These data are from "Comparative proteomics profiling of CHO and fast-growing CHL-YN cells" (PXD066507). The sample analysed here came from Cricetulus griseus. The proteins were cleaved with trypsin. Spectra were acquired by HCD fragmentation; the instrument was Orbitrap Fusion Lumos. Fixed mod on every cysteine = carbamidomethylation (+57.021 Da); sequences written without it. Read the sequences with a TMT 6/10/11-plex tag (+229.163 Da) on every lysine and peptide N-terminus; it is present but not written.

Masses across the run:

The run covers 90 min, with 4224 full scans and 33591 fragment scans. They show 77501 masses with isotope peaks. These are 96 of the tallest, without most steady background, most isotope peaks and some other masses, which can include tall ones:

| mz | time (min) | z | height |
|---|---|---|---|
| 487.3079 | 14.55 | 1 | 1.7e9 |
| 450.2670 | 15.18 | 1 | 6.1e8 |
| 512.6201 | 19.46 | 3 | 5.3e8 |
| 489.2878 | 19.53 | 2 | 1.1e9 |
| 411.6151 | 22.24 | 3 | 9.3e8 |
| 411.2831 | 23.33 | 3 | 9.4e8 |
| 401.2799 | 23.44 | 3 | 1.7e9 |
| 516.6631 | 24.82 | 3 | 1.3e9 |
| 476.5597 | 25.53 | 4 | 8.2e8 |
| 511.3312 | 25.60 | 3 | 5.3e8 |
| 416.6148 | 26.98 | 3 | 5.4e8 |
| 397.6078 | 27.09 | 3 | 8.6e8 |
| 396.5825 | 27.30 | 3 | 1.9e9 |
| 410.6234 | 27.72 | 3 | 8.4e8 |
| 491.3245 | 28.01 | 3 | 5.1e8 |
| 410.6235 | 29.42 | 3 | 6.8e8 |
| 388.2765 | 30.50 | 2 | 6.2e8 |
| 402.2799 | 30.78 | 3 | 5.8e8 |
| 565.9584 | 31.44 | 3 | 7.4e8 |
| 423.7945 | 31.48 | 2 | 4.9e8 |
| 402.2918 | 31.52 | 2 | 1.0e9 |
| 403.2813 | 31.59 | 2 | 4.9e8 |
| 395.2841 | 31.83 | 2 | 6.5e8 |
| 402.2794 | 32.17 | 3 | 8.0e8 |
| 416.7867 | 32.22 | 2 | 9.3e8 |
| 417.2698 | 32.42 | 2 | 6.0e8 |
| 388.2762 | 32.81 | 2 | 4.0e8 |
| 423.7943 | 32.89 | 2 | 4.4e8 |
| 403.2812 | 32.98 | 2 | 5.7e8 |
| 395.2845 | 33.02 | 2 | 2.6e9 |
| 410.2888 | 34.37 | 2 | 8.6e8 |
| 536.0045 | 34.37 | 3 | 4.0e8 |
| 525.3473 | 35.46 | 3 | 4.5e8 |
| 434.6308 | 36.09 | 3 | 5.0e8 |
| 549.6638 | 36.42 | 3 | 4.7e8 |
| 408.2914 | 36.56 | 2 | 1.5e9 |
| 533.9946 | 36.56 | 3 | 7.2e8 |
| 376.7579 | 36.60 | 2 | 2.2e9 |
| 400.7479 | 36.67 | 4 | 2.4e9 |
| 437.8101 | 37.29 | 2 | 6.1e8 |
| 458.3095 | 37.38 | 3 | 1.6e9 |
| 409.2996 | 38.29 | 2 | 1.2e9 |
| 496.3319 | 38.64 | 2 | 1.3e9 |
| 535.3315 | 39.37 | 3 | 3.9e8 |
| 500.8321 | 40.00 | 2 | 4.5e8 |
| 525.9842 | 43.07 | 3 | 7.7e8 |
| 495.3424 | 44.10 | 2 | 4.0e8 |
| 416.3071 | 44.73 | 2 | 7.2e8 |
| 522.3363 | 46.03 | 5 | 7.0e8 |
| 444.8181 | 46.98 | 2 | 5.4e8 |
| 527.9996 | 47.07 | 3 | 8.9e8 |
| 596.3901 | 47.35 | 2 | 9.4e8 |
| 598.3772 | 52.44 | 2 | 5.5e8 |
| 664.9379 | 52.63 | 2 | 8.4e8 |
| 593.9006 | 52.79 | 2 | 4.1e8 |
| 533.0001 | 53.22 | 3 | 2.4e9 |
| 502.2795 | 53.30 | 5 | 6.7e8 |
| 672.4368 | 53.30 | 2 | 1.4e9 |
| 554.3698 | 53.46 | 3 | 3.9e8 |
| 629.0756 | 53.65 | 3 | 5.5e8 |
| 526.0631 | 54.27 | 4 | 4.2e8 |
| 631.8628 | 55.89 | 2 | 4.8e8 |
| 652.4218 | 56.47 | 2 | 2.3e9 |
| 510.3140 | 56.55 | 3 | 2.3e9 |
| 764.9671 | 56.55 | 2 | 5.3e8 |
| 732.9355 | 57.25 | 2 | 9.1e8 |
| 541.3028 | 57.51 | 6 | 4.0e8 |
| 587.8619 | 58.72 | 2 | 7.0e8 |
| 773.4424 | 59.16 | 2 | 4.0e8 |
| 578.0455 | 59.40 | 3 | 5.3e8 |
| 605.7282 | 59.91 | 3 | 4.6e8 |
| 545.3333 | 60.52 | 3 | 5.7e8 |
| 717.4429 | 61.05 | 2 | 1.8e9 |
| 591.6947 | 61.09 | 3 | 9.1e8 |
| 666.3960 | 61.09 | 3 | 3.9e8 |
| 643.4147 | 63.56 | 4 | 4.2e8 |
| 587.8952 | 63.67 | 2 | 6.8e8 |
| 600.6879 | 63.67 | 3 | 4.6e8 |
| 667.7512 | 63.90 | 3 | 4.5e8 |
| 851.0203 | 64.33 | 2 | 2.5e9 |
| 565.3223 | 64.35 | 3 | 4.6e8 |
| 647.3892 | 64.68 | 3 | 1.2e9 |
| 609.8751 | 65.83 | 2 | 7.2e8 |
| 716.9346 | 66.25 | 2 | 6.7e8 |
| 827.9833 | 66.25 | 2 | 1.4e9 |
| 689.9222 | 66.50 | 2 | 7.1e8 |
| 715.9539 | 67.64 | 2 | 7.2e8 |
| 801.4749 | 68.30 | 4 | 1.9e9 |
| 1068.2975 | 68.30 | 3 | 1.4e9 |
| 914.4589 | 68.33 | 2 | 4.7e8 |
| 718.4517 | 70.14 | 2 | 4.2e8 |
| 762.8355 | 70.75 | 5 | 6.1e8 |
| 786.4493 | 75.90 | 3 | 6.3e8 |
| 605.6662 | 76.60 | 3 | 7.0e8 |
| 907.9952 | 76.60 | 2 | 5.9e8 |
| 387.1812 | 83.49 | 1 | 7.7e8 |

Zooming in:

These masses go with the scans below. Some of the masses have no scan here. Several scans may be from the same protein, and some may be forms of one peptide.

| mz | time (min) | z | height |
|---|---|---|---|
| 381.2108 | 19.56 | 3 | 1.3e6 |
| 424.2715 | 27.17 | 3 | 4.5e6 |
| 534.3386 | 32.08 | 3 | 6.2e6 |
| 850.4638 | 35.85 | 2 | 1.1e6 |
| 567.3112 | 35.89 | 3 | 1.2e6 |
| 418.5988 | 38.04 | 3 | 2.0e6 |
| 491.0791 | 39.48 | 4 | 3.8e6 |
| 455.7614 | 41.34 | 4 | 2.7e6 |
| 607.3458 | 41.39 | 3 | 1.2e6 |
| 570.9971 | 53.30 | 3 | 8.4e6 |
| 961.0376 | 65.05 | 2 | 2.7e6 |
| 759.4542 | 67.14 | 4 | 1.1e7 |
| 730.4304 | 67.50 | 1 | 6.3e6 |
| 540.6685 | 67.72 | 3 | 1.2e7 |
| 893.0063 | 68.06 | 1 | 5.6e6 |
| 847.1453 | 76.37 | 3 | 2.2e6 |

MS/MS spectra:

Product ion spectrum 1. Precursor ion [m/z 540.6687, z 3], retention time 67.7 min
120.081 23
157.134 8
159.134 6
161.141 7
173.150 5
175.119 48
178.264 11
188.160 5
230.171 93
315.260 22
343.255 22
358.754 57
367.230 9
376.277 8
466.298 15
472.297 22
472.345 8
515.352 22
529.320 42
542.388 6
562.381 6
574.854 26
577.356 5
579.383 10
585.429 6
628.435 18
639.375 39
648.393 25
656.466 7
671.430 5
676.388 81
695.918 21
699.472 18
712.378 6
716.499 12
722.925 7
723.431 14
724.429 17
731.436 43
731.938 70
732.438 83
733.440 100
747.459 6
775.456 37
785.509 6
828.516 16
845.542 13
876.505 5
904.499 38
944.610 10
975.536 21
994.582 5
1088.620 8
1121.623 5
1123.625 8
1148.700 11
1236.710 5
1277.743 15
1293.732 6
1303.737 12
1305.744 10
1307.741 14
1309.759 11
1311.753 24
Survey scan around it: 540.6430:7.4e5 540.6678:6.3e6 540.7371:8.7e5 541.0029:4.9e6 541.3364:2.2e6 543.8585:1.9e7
Shortlist:
1. IEGFVEALKR - 99%
From: Translation initiation factor eIF2B subunit beta (Eif2b2, A0A8C2MKR7)
Ions assigned:
y1: 175.119
y4: 716.499
y4 2+: 358.754
y5: 845.542
y6: 944.610
y8: 1148.700
y8 2+: 574.854
y9: 1277.743
y9 2+: 639.375
b1: 343.255
b2: 472.297
b3: 529.320
b4: 676.388
b5: 775.456
b6: 904.499
b7: 975.536
b8: 1088.620
y2-NH3: 515.352
y3-NH3: 628.435
y4-NH3: 699.472
y5-NH3: 828.516
a1: 315.260
a4: 648.393
a5: 747.459
a6: 876.505
int. ALK: 542.388
int. EALK: 671.430
Imm-F: 120.081
tag ion: 230.171

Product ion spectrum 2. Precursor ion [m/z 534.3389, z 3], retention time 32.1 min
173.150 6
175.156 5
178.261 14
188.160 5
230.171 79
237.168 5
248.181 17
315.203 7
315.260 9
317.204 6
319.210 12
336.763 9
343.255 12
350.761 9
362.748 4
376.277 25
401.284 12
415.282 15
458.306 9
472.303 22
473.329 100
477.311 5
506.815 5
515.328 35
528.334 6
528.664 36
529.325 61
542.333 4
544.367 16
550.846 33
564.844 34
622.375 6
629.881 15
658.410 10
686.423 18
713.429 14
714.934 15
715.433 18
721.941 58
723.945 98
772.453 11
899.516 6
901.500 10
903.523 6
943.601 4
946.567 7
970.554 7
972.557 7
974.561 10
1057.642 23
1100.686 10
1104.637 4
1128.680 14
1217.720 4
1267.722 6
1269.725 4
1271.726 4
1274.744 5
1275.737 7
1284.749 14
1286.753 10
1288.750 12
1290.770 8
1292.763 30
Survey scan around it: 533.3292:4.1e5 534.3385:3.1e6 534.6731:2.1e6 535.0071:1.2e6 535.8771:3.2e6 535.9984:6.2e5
Shortlist:
1. LKENNAPK - 99%
From: Mini-chromosome maintenance complex-binding protein (Mcmbp, A0A8C2QEH9)
Ions assigned:
y1: 376.277
y2: 473.329
y2 2+: 237.168
y3: 544.367
y4: 658.410
y5: 772.453
y6: 901.500
y7 2+: 629.881
b1: 343.255
b2 2+: 350.761
b3 2+: 415.282
b4: 943.601
b4 2+: 472.303
b5: 1057.642
b5 2+: 529.325
b6: 1128.680
b6 2+: 564.844
a1: 315.260
a6: 1100.686
precursor-H2O 3+: 528.334
precursor-NH3 3+: 528.664
tag ion: 230.171

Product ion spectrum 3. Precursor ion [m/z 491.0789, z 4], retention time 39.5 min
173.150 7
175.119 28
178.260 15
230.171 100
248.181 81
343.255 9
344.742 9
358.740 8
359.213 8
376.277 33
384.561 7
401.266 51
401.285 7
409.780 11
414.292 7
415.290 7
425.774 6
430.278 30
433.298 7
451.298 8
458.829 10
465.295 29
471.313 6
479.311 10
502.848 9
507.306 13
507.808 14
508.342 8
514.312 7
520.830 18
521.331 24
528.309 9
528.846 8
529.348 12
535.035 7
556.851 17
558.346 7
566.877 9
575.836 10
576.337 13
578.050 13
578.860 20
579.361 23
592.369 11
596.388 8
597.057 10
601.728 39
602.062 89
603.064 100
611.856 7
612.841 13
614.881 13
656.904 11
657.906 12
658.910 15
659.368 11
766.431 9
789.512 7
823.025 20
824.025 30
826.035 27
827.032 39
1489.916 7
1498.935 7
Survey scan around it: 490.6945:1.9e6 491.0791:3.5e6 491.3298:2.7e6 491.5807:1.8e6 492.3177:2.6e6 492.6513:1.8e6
Shortlist:
1. EKIQTGLKK - 90%
From: Ras GTPase-activating-like protein IQGAP1 (Iqgap1, A0A8C2MPD4)
Ions assigned:
y1: 376.277
y5 2+: 502.848
y6 2+: 566.877
y8 3+: 535.035
b1: 359.213
b2 2+: 358.740
b4 2+: 479.311
b6 2+: 558.346
b8 3+: 529.348
b5-H2O 2+: 520.830
tag ion: 230.171

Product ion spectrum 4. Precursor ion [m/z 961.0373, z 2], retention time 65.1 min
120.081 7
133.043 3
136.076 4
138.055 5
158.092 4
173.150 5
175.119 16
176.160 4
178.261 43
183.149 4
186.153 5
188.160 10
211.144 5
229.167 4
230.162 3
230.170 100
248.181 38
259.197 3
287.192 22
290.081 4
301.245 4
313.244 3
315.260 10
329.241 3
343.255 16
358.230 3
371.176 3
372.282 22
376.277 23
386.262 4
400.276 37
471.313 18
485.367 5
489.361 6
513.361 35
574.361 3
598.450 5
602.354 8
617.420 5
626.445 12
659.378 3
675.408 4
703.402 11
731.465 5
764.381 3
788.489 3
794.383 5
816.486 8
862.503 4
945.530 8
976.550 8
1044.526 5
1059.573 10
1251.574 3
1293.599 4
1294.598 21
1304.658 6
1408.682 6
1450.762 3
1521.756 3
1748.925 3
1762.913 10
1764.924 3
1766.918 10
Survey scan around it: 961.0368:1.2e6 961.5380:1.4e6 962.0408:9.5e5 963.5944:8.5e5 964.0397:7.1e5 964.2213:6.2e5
Shortlist:
1. LQMTIENMNQLK - 99%
From: Mini-chromosome maintenance complex-binding protein (Mcmbp, A0A8C2QEH9)
Ions assigned:
y1: 376.277
y2: 489.361
y3: 617.420
y4: 731.465
y5: 862.503
y6: 976.550
y10: 1450.762
b1: 343.255
b2: 471.313
b3: 602.354
b4: 703.402
b5: 816.486
b6: 945.530
b7: 1059.573
b9: 1304.658
a1: 315.260
a3: 574.361
a4: 675.408
a5: 788.489
tag ion: 230.170

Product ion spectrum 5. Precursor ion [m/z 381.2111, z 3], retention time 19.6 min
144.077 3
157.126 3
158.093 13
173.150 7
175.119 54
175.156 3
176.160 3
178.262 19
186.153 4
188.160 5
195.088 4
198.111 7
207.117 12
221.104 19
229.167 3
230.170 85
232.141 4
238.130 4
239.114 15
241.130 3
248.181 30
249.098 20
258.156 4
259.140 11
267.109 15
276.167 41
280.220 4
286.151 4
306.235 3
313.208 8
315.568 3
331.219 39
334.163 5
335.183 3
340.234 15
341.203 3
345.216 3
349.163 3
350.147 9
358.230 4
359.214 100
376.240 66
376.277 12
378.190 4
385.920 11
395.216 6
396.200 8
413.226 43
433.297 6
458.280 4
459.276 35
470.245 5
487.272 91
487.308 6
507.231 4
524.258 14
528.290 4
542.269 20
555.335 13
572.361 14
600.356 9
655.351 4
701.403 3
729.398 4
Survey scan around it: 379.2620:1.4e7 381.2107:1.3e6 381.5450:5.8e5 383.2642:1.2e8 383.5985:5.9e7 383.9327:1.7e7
Shortlist:
1. EQLEHTR - 99%
From: Chromodomain-helicase-DNA-binding protein 2 (H671_3g8612, A0A061II64)
Ions assigned:
y1: 175.119
y2: 276.167
y3: 413.226
y3 2+: 207.117
y4: 542.269
y5: 655.351
b1: 359.214
b2: 487.272
b3: 600.356
b4: 729.398
y1-NH3: 158.093
y2-H2O: 258.156
y2-NH3: 259.140
y3-H2O: 395.216
y3-NH3: 396.200
y3-H2O 2+: 198.111
y4-H2O: 524.258
b2-NH3: 470.245
a1: 331.219
a2: 459.276
a3: 572.361
a4: 701.403
int. HT-H2O: 221.104
int. HT: 239.114
int. EH-H2O: 249.098
int. EH: 267.109
tag ion: 230.170

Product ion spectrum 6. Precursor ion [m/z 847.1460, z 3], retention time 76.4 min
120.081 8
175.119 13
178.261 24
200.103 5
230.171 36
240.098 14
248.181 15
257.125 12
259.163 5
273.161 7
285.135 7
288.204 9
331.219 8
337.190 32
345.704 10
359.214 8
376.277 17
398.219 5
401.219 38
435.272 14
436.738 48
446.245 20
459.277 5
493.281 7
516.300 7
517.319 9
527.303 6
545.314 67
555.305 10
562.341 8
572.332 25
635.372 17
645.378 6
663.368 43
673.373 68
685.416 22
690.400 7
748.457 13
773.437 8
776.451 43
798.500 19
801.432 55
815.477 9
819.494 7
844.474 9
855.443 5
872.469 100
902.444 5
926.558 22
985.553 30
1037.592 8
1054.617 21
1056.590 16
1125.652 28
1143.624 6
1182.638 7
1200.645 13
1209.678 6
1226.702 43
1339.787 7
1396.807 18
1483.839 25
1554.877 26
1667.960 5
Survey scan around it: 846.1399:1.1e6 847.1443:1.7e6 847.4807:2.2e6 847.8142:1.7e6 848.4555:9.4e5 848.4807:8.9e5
Shortlist:
1. ESVQQAIASGITAQQIIHFLR - 99%
From: General transcription factor IIH subunit 4 (H671_1g3175, A0A061IKW4)
Ions assigned:
y1: 175.119
y2: 288.204
y3: 435.272
y4: 572.332
y5: 685.416
y6: 798.500
y7: 926.558
y8: 1054.617
y9: 1125.652
y10: 1226.702
y11: 1339.787
y12: 1396.807
y13: 1483.839
y14: 1554.877
y15: 1667.960
b1: 359.214
b2: 446.245
b3: 545.314
b4: 673.373
b5: 801.432
b6: 872.469
b7: 985.553
b8: 1056.590
b9: 1143.624
b10: 1200.645
y4-NH3: 555.305
y8-NH3: 1037.592
y10-NH3: 1209.678
y12-NH3 2+: 690.400
b3-H2O: 527.303
b6-NH3: 855.443
b10-H2O: 1182.638
a1: 331.219
a3: 517.319
a4: 645.378
a5: 773.437
a6: 844.474
int. QA: 200.103
int. QQ: 257.125
int. HF: 285.135
int. IHF: 398.219
Imm-F: 120.081
tag ion: 230.171

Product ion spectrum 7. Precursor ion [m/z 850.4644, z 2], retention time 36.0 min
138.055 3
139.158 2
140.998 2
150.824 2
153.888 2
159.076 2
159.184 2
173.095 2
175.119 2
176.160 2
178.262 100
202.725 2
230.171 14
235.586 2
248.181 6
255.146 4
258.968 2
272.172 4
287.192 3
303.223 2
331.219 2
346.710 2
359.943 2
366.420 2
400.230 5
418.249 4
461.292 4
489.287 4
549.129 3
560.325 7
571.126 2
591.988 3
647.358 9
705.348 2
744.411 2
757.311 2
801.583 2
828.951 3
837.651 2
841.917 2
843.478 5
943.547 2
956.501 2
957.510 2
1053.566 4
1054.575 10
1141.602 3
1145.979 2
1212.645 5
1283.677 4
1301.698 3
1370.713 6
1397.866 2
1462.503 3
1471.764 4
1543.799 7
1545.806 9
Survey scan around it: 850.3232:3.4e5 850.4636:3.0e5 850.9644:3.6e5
Shortlist:
1. TSAASPVVASAEQPR - 99%
From: Protein phosphatase inhibitor 2 isoform X2 (Ppp1r2, A0A8C2MRA7)
Ions assigned:
y1: 175.119
y2: 272.172
y3: 400.230
y10: 1053.566
b1: 331.219
b2: 418.249
b3: 489.287
b4: 560.325
b5: 647.358
b6: 744.411
b7: 843.478
y2-NH3: 255.146
a1: 303.223
a3: 461.292
tag ion: 230.171

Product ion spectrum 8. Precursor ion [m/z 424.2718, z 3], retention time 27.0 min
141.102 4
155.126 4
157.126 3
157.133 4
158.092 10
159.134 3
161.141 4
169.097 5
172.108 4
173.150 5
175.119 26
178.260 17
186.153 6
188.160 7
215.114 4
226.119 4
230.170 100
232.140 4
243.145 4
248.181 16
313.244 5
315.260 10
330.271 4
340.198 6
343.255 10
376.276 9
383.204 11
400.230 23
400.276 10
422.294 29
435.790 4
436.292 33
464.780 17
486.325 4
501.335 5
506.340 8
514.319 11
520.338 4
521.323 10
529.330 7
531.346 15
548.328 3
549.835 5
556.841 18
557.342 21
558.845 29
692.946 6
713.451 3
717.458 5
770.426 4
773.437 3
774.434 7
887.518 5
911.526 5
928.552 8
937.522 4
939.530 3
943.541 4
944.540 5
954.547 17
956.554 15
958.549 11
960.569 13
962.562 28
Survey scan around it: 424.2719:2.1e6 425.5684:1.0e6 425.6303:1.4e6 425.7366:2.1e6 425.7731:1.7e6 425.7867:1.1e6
Shortlist:
1. IGNKPAGR - 99%
From: Peptidyl-prolyl cis-trans isomerase E (Ppie, G3HN81)
Ions assigned:
y1: 175.119
y2: 232.140
y4: 400.230
y7: 928.552
y7 2+: 464.780
b1: 343.255
b2: 400.276
b3: 514.319
b4 2+: 436.292
b6 2+: 520.338
y1-NH3: 158.092
y2-NH3: 215.114
y4-NH3: 383.204
y7-NH3: 911.526
a1: 315.260
a3: 486.325
int. PAG: 226.119
int. GNK: 529.330
tag ion: 230.170

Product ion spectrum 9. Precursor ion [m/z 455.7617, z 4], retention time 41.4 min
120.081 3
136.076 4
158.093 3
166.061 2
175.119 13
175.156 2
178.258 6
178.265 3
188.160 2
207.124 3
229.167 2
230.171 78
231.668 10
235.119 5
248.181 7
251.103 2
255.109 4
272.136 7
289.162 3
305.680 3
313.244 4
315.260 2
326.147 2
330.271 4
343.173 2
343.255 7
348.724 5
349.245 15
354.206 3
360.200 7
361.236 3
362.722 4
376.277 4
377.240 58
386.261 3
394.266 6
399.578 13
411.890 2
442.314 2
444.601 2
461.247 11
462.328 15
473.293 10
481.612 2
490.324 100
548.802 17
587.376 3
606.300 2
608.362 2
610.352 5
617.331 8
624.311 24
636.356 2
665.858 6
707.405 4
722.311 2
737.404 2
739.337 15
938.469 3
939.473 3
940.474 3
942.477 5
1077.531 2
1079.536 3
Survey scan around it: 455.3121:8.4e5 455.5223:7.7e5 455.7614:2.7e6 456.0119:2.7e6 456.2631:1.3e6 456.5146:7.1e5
Shortlist:
1. FIPHKDYTANR - 99%
From: Mini-chromosome maintenance complex-binding protein (Mcmbp, A0A8C2QEH9)
Ions assigned:
y1: 175.119
y2: 289.162
y3: 360.200
y4: 461.247
y5: 624.311
y6: 739.337
y7 2+: 548.802
y8 2+: 617.331
y8 3+: 411.890
y9 2+: 665.858
b1: 377.240
b2: 490.324
b3: 587.376
b4 2+: 362.722
b5 3+: 361.236
b6 3+: 399.578
y1-NH3: 158.093
y2-NH3: 272.136
y3-NH3: 343.173
y5-H2O: 606.300
y6-NH3: 722.311
a1: 349.245
a2: 462.328
int. PH-CO: 207.124
int. PH: 235.119
int. KD: 473.293
int. HKD: 610.352
int. KDY: 636.356
int. PHKD: 707.405
int. KDYT: 737.404
Imm-F: 120.081
Imm-Y: 136.076
tag ion: 230.171

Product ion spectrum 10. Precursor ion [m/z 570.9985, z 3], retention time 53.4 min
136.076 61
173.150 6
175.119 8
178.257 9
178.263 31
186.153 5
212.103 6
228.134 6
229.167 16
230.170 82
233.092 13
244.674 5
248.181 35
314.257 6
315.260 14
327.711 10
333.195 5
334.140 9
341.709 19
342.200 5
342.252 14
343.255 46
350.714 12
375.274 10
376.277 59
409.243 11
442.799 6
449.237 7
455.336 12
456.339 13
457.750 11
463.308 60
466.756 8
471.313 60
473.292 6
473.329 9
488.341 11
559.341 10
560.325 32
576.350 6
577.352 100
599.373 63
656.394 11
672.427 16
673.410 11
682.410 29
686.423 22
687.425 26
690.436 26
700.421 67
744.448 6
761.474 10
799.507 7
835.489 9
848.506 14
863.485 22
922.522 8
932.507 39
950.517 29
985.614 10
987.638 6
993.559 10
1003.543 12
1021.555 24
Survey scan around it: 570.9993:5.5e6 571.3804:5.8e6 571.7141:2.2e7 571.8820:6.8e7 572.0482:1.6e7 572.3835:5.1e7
Shortlist:
1. LQQTYSALNSK - 99%
From: Ras GTPase-activating-like protein IQGAP1 (Iqgap1, A0A8C2MPD4)
Ions assigned:
y1: 376.277
y2: 463.308
y3: 577.352
y4: 690.436
y5: 761.474
y6: 848.506
b1: 343.255
b2: 471.313
b3: 599.373
b4: 700.421
b5: 863.485
b6: 950.517
b7: 1021.555
y3-H2O: 559.341
y3-NH3: 560.325
y4-H2O: 672.427
y4-NH3: 673.410
y5-NH3: 744.448
y7-H2O: 993.559
b4-H2O: 682.410
b6-H2O: 932.507
b7-H2O: 1003.543
a1: 315.260
a5: 835.489
a6: 922.522
int. LN: 228.134
Imm-Y: 136.076
tag ion: 230.170

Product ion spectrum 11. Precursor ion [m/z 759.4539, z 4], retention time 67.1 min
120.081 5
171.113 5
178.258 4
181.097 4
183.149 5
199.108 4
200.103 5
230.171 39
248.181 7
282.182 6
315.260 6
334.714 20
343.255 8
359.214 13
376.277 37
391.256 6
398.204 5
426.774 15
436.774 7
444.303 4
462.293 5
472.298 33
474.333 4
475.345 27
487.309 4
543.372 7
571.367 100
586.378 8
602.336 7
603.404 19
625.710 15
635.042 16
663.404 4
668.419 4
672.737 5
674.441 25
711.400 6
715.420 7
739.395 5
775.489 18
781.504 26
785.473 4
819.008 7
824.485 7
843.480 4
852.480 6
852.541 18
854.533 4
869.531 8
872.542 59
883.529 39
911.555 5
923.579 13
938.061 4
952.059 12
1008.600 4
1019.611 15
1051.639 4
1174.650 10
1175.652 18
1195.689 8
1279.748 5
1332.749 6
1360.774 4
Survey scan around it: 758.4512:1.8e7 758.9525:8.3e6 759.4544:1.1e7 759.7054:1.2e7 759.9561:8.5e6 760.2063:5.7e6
Shortlist:
1. ELVPIAAQLDKEHLFPTAQVK - 99%
From: Short-chain specific acyl-CoA dehydrogenase, mitochondrial (Acads, G3HI59)
Ions assigned:
y1: 376.277
y2: 475.345
y3: 603.404
y4: 674.441
y5: 775.489
y6: 872.542
y6 2+: 436.774
y7: 1019.611
b1: 359.214
b2: 472.298
b3: 571.367
b4: 668.419
b5: 781.504
b6: 852.541
b7: 923.579
b8: 1051.639
b10: 1279.748
b11 2+: 819.008
b12 2+: 883.529
b13 2+: 952.059
b13 3+: 635.042
b14 2+: 1008.600
b14 3+: 672.737
y3-NH3: 586.378
y6-H2O: 854.533
y11-H2O 2+: 869.531
a2: 444.303
a3: 543.372
int. PT-CO: 171.113
int. PT-H2O: 181.097
int. PT: 199.108
int. AQ: 200.103
int. PIA: 282.182
int. PTAQ: 398.204
int. KE: 487.309
int. DKE: 602.336
int. LDKE: 715.420
int. DKEH: 739.395
Imm-F: 120.081
tag ion: 230.171

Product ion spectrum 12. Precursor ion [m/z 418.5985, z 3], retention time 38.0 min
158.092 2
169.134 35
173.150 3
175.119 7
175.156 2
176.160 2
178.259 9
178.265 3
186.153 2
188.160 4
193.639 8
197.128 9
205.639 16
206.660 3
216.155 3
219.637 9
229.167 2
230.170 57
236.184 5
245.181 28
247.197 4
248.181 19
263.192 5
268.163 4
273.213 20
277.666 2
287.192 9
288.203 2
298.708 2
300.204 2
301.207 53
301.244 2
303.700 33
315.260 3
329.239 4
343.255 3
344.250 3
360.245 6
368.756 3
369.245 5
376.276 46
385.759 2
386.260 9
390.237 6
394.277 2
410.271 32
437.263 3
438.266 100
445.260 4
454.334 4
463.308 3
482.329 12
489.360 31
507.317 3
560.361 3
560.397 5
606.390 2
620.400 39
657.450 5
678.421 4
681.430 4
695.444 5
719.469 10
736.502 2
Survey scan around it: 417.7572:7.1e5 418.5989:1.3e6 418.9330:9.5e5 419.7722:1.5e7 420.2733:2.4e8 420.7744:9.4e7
Shortlist:
1. AHPVMLK - 99%
From: General transcription factor IIH subunit 4 (H671_1g3175, A0A061IKW4)
Ions assigned:
y1: 376.276
y2: 489.360
y2 2+: 245.181
y3: 620.400
y4: 719.469
b1: 301.207
b2: 438.266
b2 2+: 219.637
b3 2+: 268.163
a1: 273.213
a2: 410.271
int. PV-CO: 169.134
int. PV: 197.128
tag ion: 230.170

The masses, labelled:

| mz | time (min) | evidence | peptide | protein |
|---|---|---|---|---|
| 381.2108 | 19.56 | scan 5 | EQLEHTR | Chromodomain-helicase-DNA-binding protein 2 (A0A061II64) |
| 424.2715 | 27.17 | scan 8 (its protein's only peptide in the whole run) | IGNKPAGR | Ppie (rests on one peptide) |
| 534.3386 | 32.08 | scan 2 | LKENNAPK | Mcmbp |
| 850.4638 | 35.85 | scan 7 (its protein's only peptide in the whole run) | TSAASPVVASAEQPR | Ppp1r2 (rests on one peptide) |
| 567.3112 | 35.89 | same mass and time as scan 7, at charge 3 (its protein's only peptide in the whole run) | TSAASPVVASAEQPR | Ppp1r2 (rests on one peptide) |
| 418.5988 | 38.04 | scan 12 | AHPVMLK | General transcription factor IIH subunit 4 (A0A061IKW4) |
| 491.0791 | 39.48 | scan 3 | EKIQTGLKK | Iqgap1 |
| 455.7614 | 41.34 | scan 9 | FIPHKDYTANR | Mcmbp |
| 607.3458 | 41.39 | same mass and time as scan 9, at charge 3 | FIPHKDYTANR | Mcmbp |
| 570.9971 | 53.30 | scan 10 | LQQTYSALNSK | Iqgap1 |
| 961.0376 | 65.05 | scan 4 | LQMTIENMNQLK | Mcmbp |
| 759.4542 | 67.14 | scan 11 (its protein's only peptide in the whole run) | ELVPIAAQLDKEHLFPTAQVK | Acads (rests on one peptide) |
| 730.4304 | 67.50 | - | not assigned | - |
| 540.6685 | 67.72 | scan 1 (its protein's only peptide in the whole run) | IEGFVEALKR | Eif2b2 (rests on one peptide) |
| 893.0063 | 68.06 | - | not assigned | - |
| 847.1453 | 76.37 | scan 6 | ESVQQAIASGITAQQIIHFLR | General transcription factor IIH subunit 4 (A0A061IKW4) |

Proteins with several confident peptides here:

- Scans 2, 4 and 9: 3 peptides of Mini-chromosome maintenance complex-binding protein (Mcmbp, A0A8C2QEH9). These scans cover residues 40-47 and 420-442 of its 642 residues.
- Scans 3 and 10: 2 peptides of Ras GTPase-activating-like protein IQGAP1 (Iqgap1, A0A8C2MPD4). These scans cover residues 1457-1465 and 1506-1516 of its 1657 residues.
- Scans 6 and 12: 2 peptides of General transcription factor IIH subunit 4 (H671_1g3175, A0A061IKW4). These scans cover residues 367-387 and 390-396 of its 1461 residues.